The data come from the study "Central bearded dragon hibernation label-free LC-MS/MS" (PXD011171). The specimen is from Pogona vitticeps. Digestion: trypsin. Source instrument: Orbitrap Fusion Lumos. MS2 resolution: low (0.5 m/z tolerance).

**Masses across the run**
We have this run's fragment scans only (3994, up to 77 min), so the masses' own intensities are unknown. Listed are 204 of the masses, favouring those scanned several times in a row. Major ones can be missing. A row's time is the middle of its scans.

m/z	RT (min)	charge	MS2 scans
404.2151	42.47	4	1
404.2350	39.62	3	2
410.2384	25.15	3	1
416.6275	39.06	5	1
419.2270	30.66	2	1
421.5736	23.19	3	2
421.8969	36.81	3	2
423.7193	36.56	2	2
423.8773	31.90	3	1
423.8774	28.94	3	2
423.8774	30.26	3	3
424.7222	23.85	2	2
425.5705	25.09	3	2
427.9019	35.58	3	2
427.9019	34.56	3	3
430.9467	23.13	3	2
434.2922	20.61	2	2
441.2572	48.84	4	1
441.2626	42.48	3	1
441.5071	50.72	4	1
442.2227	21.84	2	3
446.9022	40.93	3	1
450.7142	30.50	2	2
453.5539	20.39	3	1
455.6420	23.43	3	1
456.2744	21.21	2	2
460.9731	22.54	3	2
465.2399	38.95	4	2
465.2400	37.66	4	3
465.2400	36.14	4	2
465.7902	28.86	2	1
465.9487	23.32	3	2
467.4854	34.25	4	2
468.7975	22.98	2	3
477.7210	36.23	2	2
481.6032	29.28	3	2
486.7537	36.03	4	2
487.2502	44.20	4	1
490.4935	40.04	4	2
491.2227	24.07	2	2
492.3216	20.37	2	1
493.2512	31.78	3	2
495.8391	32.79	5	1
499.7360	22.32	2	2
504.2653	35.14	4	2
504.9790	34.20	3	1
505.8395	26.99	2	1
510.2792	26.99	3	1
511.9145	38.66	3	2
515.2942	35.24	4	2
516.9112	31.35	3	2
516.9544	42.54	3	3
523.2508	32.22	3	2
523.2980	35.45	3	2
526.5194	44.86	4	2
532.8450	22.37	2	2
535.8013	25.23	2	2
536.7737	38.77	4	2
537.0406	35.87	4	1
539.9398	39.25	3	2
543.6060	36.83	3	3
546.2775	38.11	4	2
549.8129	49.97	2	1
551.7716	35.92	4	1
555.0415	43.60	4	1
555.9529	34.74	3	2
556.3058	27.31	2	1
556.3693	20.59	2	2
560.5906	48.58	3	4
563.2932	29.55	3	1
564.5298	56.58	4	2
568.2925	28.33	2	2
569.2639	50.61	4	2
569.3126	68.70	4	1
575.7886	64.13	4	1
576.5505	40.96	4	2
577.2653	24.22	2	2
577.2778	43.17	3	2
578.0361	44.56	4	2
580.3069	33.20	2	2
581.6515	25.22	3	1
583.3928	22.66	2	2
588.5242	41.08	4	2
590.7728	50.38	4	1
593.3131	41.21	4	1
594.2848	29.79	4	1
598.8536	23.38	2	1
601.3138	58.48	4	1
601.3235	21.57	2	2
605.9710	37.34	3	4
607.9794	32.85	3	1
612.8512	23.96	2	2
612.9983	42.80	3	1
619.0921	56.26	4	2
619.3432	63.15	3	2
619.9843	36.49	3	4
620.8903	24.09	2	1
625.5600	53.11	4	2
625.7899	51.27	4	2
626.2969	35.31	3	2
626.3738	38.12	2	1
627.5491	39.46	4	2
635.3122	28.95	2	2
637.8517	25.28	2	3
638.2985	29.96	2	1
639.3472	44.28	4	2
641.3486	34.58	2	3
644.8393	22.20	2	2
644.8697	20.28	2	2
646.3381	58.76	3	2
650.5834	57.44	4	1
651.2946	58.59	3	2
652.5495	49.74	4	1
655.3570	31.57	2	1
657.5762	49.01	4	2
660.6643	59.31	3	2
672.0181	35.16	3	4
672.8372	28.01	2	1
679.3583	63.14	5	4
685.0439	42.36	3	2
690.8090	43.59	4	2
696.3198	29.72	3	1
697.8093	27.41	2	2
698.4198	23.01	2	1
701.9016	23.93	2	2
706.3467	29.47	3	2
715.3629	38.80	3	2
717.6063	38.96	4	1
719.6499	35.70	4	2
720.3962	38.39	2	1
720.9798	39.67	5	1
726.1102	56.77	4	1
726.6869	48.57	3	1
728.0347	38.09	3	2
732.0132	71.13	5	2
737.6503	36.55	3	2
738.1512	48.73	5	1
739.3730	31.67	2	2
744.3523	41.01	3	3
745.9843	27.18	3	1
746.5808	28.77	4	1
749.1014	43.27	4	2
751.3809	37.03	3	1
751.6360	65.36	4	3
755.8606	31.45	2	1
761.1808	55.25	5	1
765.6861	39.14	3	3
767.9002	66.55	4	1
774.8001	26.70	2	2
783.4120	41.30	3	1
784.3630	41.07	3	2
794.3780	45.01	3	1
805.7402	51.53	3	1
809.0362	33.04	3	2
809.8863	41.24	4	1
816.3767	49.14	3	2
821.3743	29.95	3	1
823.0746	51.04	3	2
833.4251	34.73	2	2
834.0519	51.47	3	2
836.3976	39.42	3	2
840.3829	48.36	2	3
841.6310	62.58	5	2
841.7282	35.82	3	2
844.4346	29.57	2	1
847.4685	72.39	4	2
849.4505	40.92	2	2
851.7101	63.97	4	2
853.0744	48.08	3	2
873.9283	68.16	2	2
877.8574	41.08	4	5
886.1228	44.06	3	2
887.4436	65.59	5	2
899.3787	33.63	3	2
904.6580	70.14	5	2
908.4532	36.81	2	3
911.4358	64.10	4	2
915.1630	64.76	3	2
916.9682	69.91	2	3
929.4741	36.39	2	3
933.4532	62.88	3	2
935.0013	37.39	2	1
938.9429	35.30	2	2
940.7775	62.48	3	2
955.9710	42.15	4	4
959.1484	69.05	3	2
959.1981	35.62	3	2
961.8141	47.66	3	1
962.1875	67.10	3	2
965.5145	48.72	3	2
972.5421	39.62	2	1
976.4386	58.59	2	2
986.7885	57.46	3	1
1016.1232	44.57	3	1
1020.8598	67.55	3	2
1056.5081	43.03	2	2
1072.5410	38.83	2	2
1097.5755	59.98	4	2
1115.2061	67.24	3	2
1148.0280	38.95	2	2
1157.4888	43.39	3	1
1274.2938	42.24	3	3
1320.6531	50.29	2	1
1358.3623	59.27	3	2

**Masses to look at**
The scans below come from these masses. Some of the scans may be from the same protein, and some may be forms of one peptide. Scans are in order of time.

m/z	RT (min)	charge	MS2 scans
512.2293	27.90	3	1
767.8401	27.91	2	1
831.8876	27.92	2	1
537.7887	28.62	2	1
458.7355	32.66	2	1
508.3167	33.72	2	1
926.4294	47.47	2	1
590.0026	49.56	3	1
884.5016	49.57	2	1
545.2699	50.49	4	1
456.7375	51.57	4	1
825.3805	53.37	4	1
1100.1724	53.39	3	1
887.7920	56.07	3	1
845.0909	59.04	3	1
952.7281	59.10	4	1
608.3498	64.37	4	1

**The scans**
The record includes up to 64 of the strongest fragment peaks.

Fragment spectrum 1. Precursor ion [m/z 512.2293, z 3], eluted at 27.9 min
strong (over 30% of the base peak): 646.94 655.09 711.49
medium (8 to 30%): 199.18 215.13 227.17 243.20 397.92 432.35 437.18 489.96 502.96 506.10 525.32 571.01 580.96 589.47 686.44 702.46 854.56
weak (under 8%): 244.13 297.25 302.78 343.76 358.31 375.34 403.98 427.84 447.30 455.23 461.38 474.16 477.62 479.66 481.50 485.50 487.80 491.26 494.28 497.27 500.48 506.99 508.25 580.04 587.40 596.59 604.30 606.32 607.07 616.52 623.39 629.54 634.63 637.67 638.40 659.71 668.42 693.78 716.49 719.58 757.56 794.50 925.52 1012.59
Assignments: 604.30 (y5) | 432.35 (y8++) | 489.96 (y9++) | 525.32 (y10++) | 589.47 (y11++) | 646.94 (y12++) | 711.49 (y13++) | 243.20 (b2) | 358.31 (b3) | 215.13 (a2) | 702.46 (y13-H2O++ or y6-NH3)
Top hit: LEDQADSGDGERSR
P(correct): 0.99

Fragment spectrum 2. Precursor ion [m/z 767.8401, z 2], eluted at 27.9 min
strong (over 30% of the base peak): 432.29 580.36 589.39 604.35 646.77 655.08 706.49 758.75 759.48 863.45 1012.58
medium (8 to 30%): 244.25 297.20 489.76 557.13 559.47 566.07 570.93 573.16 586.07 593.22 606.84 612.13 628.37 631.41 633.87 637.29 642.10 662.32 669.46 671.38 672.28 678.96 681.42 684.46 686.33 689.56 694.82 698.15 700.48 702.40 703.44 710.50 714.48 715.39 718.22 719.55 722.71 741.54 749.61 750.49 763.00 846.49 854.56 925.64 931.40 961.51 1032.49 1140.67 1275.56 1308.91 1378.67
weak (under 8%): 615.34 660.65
The same neutral mass as scan 1, in a different charge state and at about the same time. Recurring here: that scan's y5, y8++, y9++, y11++ and y12++.
Assignments: 604.35 (y5) | 863.45 (y8) | 432.29 (y8++) | 489.76 (y9++) | 589.39 (y11++) | 646.77 (y12++) | 672.28 (b6) | 931.40 (b9) | 1032.49 (y10-NH3) | 580.36 (y11-H2O++) | 1275.56 (y12-NH3) | 702.40 (y6-NH3 or y13-H2O++) | 758.75 (precursor-H2O++)
Top hit: LEDQADSGDGERSR
P(correct): 0.99

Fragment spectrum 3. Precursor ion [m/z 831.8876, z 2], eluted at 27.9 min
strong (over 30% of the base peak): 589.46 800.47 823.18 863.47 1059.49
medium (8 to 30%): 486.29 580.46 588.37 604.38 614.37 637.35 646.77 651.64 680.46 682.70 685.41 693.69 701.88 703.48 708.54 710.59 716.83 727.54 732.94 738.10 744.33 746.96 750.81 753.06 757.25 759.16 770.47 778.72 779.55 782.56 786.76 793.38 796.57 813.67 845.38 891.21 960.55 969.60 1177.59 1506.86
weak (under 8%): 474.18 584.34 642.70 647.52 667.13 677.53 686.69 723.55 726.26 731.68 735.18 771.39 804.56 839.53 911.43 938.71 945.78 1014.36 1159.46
Against scan 1, the neutral mass is about 128.09 Da heavier. Shared peaks include scan 1's y5, y11++ and y12++. Moved by the same mass: that scan's b3 to 486.29 (b4 here).
Assignments: 604.38 (y5) | 863.47 (y8) | 1177.59 (y11) | 589.46 (y11++) | 646.77 (y12++) | 486.29 (b4) | 614.37 (b5) | 685.41 (b6) | 800.47 (b7) | 1059.49 (b10) | 1159.46 (y11-H2O) | 823.18 (precursor-H2O++)
Top hit: KLEDQADSGDGERSR
P(correct): 0.90

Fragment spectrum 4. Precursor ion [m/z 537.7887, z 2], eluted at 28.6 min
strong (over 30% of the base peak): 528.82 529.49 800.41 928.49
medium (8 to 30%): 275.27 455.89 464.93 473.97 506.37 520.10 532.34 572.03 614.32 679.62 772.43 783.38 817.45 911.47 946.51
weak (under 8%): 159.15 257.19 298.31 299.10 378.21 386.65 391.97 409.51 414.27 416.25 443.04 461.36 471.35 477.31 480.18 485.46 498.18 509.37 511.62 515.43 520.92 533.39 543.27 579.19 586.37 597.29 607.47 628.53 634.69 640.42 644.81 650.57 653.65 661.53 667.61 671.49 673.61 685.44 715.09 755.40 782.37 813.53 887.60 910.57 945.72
Assignments: 275.27 (y2) | 461.36 (y3) | 532.34 (y4) | 817.45 (y6) | 946.51 (y7) | 473.97 (y7++) | 414.27 (b3) | 543.27 (b4) | 614.32 (b5) | 800.41 (b6) | 928.49 (b7) | 257.19 (y2-H2O) | 597.29 (b5-NH3) | 782.37 (b6-H2O) | 783.38 (b6-NH3) | 910.57 (b7-H2O) | 911.47 (b7-NH3) | 455.89 (b7-H2O++) | 586.37 (a5) | 772.43 (a6) | 464.93 (b7++ or y7-H2O++) | 528.82 (precursor-H2O++) | 159.15 (W immonium) | 533.39 (y4 isotope)
Top hit: QEREAWKK
P(correct): 0.95

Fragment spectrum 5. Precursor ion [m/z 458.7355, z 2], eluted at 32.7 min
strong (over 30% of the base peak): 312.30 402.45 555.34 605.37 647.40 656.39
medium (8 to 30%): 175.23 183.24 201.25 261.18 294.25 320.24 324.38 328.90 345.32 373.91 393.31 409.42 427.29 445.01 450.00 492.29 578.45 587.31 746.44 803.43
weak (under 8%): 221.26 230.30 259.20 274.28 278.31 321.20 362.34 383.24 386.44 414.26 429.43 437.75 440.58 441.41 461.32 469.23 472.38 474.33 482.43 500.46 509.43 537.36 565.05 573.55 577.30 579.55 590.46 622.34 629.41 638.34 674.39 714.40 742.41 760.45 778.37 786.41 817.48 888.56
Assignments: 175.23 (y1) | 312.30 (y2) | 427.29 (y3) | 555.34 (y4) | 656.39 (y5) | 328.90 (y5++) | 803.43 (y6) | 402.45 (y6++) | 261.18 (b2) | 362.34 (b3) | 605.37 (b5) | 742.41 (b6) | 294.25 (y2-H2O) | 537.36 (y4-H2O) | 638.34 (y5-H2O) | 786.41 (y6-NH3) | 393.31 (y6-H2O++) | 472.38 (b4-H2O) | 587.31 (b5-H2O) | 714.40 (a6) | 450.00 (precursor-H2O++)
Top hit: (ac)-AFTKDHR
P(correct): 0.99

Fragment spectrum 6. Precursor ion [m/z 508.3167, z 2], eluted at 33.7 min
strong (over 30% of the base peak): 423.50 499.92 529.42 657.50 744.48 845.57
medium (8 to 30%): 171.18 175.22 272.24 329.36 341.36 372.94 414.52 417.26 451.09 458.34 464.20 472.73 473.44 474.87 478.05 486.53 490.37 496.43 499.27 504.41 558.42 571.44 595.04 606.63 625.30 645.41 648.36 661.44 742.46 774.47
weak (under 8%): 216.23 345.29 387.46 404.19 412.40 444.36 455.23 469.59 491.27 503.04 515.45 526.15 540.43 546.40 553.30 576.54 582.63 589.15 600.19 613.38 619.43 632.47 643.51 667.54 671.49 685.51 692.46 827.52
Assignments: 175.22 (y1) | 458.34 (y4) | 529.42 (y5) | 744.48 (y7) | 372.94 (y7++) | 272.24 (b3) | 558.42 (b6) | 657.50 (b7) | 341.36 (y3-H2O) | 540.43 (b6-H2O) | 499.27 (precursor-H2O++)
Top hit: SLAKSAVIAR
P(correct): 0.95

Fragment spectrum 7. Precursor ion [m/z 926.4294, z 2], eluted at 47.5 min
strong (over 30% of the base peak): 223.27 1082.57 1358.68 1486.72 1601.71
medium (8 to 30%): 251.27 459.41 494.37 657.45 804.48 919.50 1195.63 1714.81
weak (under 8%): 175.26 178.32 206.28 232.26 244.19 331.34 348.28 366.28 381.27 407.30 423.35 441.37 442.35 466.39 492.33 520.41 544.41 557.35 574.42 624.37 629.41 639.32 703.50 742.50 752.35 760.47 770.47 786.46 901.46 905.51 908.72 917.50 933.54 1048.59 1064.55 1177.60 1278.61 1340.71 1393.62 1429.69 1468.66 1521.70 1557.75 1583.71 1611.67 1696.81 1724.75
Assignments: 175.26 (y1) | 232.26 (y2) | 331.34 (y3) | 459.41 (y4) | 574.42 (y5) | 703.50 (y6) | 804.48 (y7) | 919.50 (y8) | 1082.57 (y9) | 1195.63 (y10) | 1358.68 (y11) | 1429.69 (y12) | 1486.72 (y13) | 1601.71 (y14) | 1714.81 (y15) | 251.27 (b2) | 366.28 (b3) | 494.37 (b5) | 657.45 (b6) | 770.47 (b7) | 933.54 (b8) | 1048.59 (b9) | 1278.61 (b11) | 1393.62 (b12) | 1521.70 (b13) | 441.37 (y4-H2O) | 901.46 (y8-H2O) | 1064.55 (y9-H2O) | 1177.60 (y10-H2O) | 1340.71 (y11-H2O) | 1583.71 (y14-H2O) | 348.28 (b3-H2O) | 223.27 (a2) | 466.39 (a5) | 629.41 (a6) | 742.50 (a7) | 917.50 (precursor-H2O++)
Top hit: HIDGAYIYDTEDQVGR
P(correct): 0.50
Other possibilities: HIDGAYLYDTEDQVGR (prob. 0.50)

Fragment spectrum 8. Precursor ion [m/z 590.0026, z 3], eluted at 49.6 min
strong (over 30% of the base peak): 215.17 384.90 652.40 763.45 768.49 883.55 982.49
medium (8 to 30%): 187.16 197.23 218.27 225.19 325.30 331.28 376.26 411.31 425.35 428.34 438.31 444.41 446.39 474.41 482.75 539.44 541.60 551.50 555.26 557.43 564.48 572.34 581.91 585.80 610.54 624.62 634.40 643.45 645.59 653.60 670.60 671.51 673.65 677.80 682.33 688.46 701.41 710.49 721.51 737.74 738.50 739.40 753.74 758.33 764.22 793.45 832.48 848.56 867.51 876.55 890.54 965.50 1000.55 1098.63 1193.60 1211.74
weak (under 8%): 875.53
Assignments: 218.27 (y2) | 331.28 (y3) | 444.41 (y4) | 557.43 (y5) | 671.51 (y6) | 768.49 (y7) | 384.90 (y7++) | 883.55 (y8) | 1098.63 (y10) | 1211.74 (y11) | 670.60 (y12++) | 763.45 (y14++) | 1000.55 (b9) | 539.44 (y5-H2O) | 225.19 (b2-H2O) | 652.40 (b6-H2O) | 867.51 (b8-H2O) | 982.49 (b9-H2O) | 1193.60 (b11-H2O) | 710.49 (b13-H2O++) | 215.17 (a2) | 653.60 (b6-H2O isotope)
Top hit: ELGEKLSQDPNIIIAK
P(correct): 0.99

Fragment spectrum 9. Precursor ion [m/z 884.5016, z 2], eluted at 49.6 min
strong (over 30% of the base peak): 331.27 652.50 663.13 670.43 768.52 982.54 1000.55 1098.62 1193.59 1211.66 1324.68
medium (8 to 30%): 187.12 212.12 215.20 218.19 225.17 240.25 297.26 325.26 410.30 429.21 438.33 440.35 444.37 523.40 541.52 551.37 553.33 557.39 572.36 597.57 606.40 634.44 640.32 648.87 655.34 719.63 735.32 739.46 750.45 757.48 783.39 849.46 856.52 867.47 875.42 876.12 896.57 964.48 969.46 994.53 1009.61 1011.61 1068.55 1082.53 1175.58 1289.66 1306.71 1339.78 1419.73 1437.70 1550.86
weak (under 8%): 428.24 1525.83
The same neutral mass as scan 8, in a different charge state and at about the same time. The peaks in common include scan 8's b9, y2, y3, y4, y7 and y10.
Assignments: 218.19 (y2) | 331.27 (y3) | 444.37 (y4) | 768.52 (y7) | 1011.61 (y9) | 1098.62 (y10) | 1339.78 (y12) | 1525.83 (y14) | 429.21 (b4) | 670.43 (b6) | 757.48 (b7) | 1000.55 (b9) | 1324.68 (b12) | 663.13 (b12++) | 1437.70 (b13) | 719.63 (b13++) | 1550.86 (b14) | 750.45 (y7-H2O) | 225.17 (b2-H2O) | 652.50 (b6-H2O) | 739.46 (b7-H2O) | 867.47 (b8-H2O) | 982.54 (b9-H2O) | 1193.59 (b11-H2O) | 1306.71 (b12-H2O) | 1419.73 (b13-H2O) | 215.20 (a2) | 557.39 (y5 or b5) | 606.40 (y11++ or b11++) | 1211.66 (y11 or b11) | 875.42 (precursor-H2O++)
Top hit: ELGEKLSQDPNIIIAK
P(correct): 0.90

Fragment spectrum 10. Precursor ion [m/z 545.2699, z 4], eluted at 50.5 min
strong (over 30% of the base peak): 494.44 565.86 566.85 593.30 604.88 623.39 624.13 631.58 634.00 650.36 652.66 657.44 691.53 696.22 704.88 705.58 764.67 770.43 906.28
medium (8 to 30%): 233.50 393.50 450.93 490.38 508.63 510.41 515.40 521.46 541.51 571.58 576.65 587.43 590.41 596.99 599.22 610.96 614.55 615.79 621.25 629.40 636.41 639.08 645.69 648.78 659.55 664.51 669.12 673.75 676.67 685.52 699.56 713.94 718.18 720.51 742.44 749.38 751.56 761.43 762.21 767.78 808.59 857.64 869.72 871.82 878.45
Assignments: 393.50 (y7++) | 515.40 (y9++) | 565.86 (y10++) | 623.39 (y11++) | 704.88 (y12++) | 878.45 (y15++) | 494.44 (b5) | 770.43 (b7) | 657.44 (y6 or b6) | 761.43 (b13++ or y13++)
Top hit: HIDGAYIYDTEDQVGRAVR
P(correct): 0.50
Other possibilities: HIDGAYLYDTEDQVGRAVR (prob. 0.50)

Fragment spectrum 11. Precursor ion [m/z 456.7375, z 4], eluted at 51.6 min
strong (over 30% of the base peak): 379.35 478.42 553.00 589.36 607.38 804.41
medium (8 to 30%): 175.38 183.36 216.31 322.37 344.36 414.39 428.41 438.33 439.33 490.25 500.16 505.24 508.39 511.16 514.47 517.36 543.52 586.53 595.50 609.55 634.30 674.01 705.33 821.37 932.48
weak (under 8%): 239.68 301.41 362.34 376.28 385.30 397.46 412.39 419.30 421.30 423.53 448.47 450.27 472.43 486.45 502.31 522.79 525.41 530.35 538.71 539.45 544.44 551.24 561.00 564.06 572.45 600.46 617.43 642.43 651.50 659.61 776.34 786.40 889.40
Assignments: 175.38 (y1) | 322.37 (y2) | 379.35 (y3) | 478.42 (y4) | 607.38 (y5) | 511.16 (y9++) | 216.31 (b2) | 376.28 (b3) | 505.24 (b4) | 634.30 (b5) | 705.33 (b6) | 804.41 (b7) | 932.48 (b8) | 517.36 (b9++) | 553.00 (b10++) | 609.55 (b11++) | 674.01 (b12++) | 362.34 (y3-NH3) | 589.36 (y5-H2O) | 617.43 (b5-NH3) | 786.40 (b7-H2O) | 508.39 (b9-H2O++)
Top hit: SKC(cam)EEAVKTAIEVGFR
P(correct): 0.99

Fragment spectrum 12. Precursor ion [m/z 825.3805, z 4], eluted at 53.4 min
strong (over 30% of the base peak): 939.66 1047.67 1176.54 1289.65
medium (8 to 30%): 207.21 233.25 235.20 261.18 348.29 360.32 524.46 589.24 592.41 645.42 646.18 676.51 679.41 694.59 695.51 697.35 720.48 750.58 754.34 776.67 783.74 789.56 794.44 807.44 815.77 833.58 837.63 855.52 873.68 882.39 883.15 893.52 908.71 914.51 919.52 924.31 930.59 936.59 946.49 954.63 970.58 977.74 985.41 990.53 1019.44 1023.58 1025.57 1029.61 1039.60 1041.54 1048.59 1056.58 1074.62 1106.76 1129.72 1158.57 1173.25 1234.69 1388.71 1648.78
Assignments: 592.41 (y4) | 679.41 (y5) | 794.44 (y6) | 893.52 (y7) | 990.53 (y8) | 1047.67 (y9) | 524.46 (y9++) | 1176.54 (y10) | 1289.65 (y11) | 645.42 (y11++) | 1388.71 (y12) | 1648.78 (y14) | 882.39 (y15++) | 939.66 (y16++) | 1019.44 (y17++) | 1129.72 (y19++) | 1173.25 (y20++) | 235.20 (b2) | 348.29 (b3) | 754.34 (b6) | 855.52 (b7) | 954.63 (b8) | 1041.54 (b9) | 1029.61 (y9-H2O) | 1158.57 (y10-H2O) | 936.59 (b8-H2O) | 1023.58 (b9-H2O) | 207.21 (a2) | 776.67 (y13++ or y20-H2O+++) | 930.59 (y16-H2O++ or y24+++) | 1048.59 (y9 isotope)
Top hit: SFIYKDTVSYGC(cam)NDPYVLEGPVDSRC(cam)EK
P(correct): 0.99

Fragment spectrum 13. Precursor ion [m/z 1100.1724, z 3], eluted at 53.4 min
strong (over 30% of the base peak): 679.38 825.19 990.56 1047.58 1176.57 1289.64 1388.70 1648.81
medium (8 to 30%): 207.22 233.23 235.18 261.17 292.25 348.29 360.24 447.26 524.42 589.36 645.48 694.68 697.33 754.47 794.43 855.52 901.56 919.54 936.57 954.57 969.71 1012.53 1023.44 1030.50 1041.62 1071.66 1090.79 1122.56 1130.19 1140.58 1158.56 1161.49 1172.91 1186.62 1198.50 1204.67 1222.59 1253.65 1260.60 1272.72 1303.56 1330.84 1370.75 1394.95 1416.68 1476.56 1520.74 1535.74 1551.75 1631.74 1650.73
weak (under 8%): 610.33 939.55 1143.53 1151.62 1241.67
Same neutral mass as scan 12, in a different charge state and at about the same time. The peaks in common include scan 12's y9++, y10, y11, y11++, y12, y14, y16++ and y20++.
Assignments: 679.38 (y5) | 794.43 (y6) | 447.26 (y7++) | 990.56 (y8) | 1047.58 (y9) | 524.42 (y9++) | 1176.57 (y10) | 1289.64 (y11) | 645.48 (y11++) | 1388.70 (y12) | 1551.75 (y13) | 1648.81 (y14) | 825.19 (y14++) | 939.55 (y16++) | 1172.91 (y20++) | 1222.59 (y21++) | 1330.84 (y23++) | 1394.95 (y24++) | 1476.56 (y25++) | 235.18 (b2) | 348.29 (b3) | 754.47 (b6) | 855.52 (b7) | 954.57 (b8) | 1041.62 (b9) | 1204.67 (b10) | 1535.74 (b13) | 1650.73 (b14) | 1030.50 (y9-NH3) | 1158.56 (y10-H2O) | 1370.75 (y12-H2O) | 936.57 (b8-H2O) | 1186.62 (b10-H2O) | 207.22 (a2)
Top hit: SFIYKDTVSYGC(cam)NDPYVLEGPVDSRC(cam)EK
P(correct): 0.99

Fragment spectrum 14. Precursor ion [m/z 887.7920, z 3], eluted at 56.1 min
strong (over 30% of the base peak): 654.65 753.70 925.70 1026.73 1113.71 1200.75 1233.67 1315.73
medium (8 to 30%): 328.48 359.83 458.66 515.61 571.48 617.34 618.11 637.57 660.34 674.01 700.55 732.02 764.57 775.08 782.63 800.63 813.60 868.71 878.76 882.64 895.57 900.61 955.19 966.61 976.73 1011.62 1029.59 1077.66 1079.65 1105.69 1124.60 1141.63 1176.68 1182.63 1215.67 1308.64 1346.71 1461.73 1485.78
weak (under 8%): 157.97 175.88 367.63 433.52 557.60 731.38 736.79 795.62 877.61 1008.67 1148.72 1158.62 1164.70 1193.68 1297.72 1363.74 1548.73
Assignments: 654.65 (y6) | 753.70 (y7) | 868.71 (y8) | 925.70 (y9) | 1026.73 (y10) | 1113.71 (y11) | 1200.75 (y12) | 1315.73 (y13) | 1485.78 (y15) | 571.48 (b5) | 700.55 (b6) | 813.60 (b7) | 900.61 (b8) | 1029.59 (b9) | 515.61 (b9++) | 1176.68 (b10) | 1233.67 (b11) | 617.34 (b11++) | 1346.71 (b12) | 674.01 (b12++) | 1461.73 (b13) | 731.38 (b13++) | 1548.73 (b14) | 775.08 (b14++) | 955.19 (b18++) | 637.57 (y6-NH3) | 1008.67 (y10-H2O) | 1297.72 (y13-H2O) | 1105.69 (y21-H2O++) | 795.62 (b7-H2O) | 1011.62 (b9-H2O) | 1158.62 (b10-H2O) | 1215.67 (b11-H2O) | 1148.72 (a10)
Top hit: KTFGHELSEFGLDSSTGDVPVVAIR
P(correct): 0.99

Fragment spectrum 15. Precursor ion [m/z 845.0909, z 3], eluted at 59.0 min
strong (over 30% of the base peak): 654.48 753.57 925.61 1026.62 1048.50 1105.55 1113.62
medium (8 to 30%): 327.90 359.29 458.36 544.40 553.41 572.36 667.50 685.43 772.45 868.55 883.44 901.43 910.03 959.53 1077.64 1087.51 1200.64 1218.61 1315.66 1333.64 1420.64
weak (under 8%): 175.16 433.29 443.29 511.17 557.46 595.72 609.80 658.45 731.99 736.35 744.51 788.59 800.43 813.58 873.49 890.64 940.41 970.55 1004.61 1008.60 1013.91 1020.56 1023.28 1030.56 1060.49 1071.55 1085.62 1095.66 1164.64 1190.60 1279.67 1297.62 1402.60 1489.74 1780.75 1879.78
Compared with scan 14, the neutral mass is about 128.10 Da lighter. Shared peaks include scan 14's y6, y7, y8, y9, y10 and y11. Moved by the same mass: scan 14's b5 to 443.29 (b4 here), b6 to 572.36 (b5 here), b7 to 685.43 (b6 here), b8 to 772.45 (b7 here), b9 to 901.43 (b8 here).
Assignments: 175.16 (y1) | 359.29 (y3) | 458.36 (y4) | 654.48 (y6) | 327.90 (y6++) | 753.57 (y7) | 868.55 (y8) | 925.61 (y9) | 1026.62 (y10) | 1113.62 (y11) | 443.29 (b4) | 572.36 (b5) | 685.43 (b6) | 772.45 (b7) | 901.43 (b8) | 1048.50 (b9) | 1105.55 (b10) | 553.41 (b10++) | 1218.61 (b11) | 609.80 (b11++) | 1333.64 (b12) | 667.50 (b12++) | 1420.64 (b13) | 1780.75 (b17) | 1879.78 (b18) | 940.41 (b18++) | 1008.60 (y10-H2O) | 1095.66 (y11-H2O) | 1297.62 (y13-H2O) | 883.44 (b8-H2O) | 1030.56 (b9-H2O) | 1087.51 (b10-H2O) | 1402.60 (b13-H2O) | 1489.74 (b14-H2O) | 1020.56 (a9) | 1190.60 (a11) | 544.40 (b10-H2O++ or a5) | 1200.64 (y12 or b11-H2O) | 1315.66 (y13 or b12-H2O)
Top hit: TFGHELSEFGLDSSTGDVPVVAIR
P(correct): 0.99

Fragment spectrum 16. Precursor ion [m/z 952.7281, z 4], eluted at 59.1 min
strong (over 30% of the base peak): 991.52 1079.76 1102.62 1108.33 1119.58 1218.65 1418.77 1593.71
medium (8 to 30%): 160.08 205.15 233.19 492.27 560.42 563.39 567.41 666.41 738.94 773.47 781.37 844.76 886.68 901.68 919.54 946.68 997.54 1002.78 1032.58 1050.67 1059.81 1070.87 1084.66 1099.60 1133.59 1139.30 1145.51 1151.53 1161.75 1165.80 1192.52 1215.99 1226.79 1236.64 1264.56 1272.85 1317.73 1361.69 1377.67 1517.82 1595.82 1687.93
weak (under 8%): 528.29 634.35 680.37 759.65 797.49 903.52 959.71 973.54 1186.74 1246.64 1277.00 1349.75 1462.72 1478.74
Assignments: 666.41 (y5) | 781.37 (y6) | 991.52 (y8) | 1119.58 (y9) | 560.42 (y9++) | 1218.65 (y10) | 1317.73 (y11) | 1418.77 (y12) | 1517.82 (y13) | 759.65 (y13++) | 1687.93 (y15) | 844.76 (y15++) | 1002.78 (y18++) | 1059.81 (y19++) | 1108.33 (y20++) | 1165.80 (y21++) | 1215.99 (y22++) | 1272.85 (y23++) | 886.68 (y24+++) | 233.19 (b2) | 492.27 (b5) | 1151.53 (b11) | 1264.56 (b12) | 1377.67 (b13) | 1478.74 (b14) | 1593.71 (b15) | 797.49 (b15++) | 946.68 (b18++) | 973.54 (y8-H2O) | 1102.62 (y9-NH3) | 1050.67 (y19-H2O++) | 1133.59 (b11-H2O) | 680.37 (b13-H2O++) | 205.15 (a2) | 1236.64 (a12) | 1349.75 (a13)
Top hit: MTSGDPTGRFTILTDPNSNDGLVTVVKPIDFETNR
P(correct): 0.99

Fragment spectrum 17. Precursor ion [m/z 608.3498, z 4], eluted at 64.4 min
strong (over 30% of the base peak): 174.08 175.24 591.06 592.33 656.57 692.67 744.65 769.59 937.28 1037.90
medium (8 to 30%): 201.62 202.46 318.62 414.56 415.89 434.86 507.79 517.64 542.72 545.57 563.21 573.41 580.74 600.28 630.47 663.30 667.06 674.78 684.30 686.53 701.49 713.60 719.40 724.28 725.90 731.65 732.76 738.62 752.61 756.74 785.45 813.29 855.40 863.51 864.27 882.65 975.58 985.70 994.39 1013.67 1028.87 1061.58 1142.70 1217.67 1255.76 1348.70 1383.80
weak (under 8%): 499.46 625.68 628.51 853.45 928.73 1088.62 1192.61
Assignments: 656.57 (y6) | 769.59 (y7) | 882.65 (y8) | 1013.67 (y9) | 1142.70 (y10) | 1255.76 (y11) | 628.51 (y11++) | 1383.80 (y12) | 692.67 (y12++) | 756.74 (y13++) | 813.29 (y14++) | 542.72 (y14+++) | 863.51 (y15++) | 937.28 (y16++) | 994.39 (y17++) | 663.30 (y17+++) | 1037.90 (y18++) | 752.61 (y7-NH3)
Top hit: SIGVSNFTIKQLEMILNKPGLK
P(correct): 0.99

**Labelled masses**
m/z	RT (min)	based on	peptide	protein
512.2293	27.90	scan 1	LEDQADSGDGERSR	KANK2
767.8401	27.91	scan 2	LEDQADSGDGERSR	KANK2
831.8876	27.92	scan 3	KLEDQADSGDGERSR	KANK2
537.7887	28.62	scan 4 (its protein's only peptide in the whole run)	QEREAWKK	UQCRB (rests on one peptide)
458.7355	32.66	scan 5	(ac)-AFTKDHR	Aldo-keto reductase family 1 member C3-like isoform X1 (A0ABM5GE16)
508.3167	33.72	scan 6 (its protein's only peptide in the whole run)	SLAKSAVIAR	threonine--tRNA ligase (A0ABM5F3Z2) (rests on one peptide)
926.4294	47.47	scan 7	HIDGAYIYDTEDQVGR (I or L uncertain)	Aldo-keto reductase family 1 member C3-like isoform X1 (A0ABM5GE16)
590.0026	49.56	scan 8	ELGEKLSQDPNIIIAK	PDIA3
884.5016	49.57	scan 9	ELGEKLSQDPNIIIAK	PDIA3
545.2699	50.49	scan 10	HIDGAYIYDTEDQVGRAVR (I or L uncertain)	Aldo-keto reductase family 1 member C3-like isoform X1 (A0ABM5GE16)
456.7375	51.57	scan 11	SKC(cam)EEAVKTAIEVGFR	Aldo-keto reductase family 1 member C3-like isoform X1 (A0ABM5GE16)
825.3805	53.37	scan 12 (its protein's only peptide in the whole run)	SFIYKDTVSYGC(cam)NDPYVLEGPVDSRC(cam)EK	APOH (rests on one peptide)
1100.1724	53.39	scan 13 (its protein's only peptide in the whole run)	SFIYKDTVSYGC(cam)NDPYVLEGPVDSRC(cam)EK	APOH (rests on one peptide)
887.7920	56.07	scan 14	KTFGHELSEFGLDSSTGDVPVVAIR	PDIA3
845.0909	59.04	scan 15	TFGHELSEFGLDSSTGDVPVVAIR	PDIA3
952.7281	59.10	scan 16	MTSGDPTGRFTILTDPNSNDGLVTVVKPIDFETNR	CDH2
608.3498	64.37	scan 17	SIGVSNFTIKQLEMILNKPGLK	Aldo-keto reductase family 1 member C3-like isoform X1 (A0ABM5GE16)

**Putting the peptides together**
- Scans 1, 2 and 3: 2 peptides of KN motif and ankyrin repeat domain-containing protein 2 (KANK2, A0ABM5FQM9). These scans cover residues 136-150 of its 957 residues.
- Scans 5, 7, 10, 11 and 17: 5 peptides of Aldo-keto reductase family 1 member C3-like isoform X1 (LOC110071445, A0ABM5GE16). These scans cover residues 2-8, 33-67 and 163-184 of its 323 residues.
- Scans 8, 9, 14 and 15: 3 peptides of Protein disulfide-isomerase (PDIA3, A0A6J0TDZ9). These scans cover residues 448-472 and 561-576 of its 651 residues.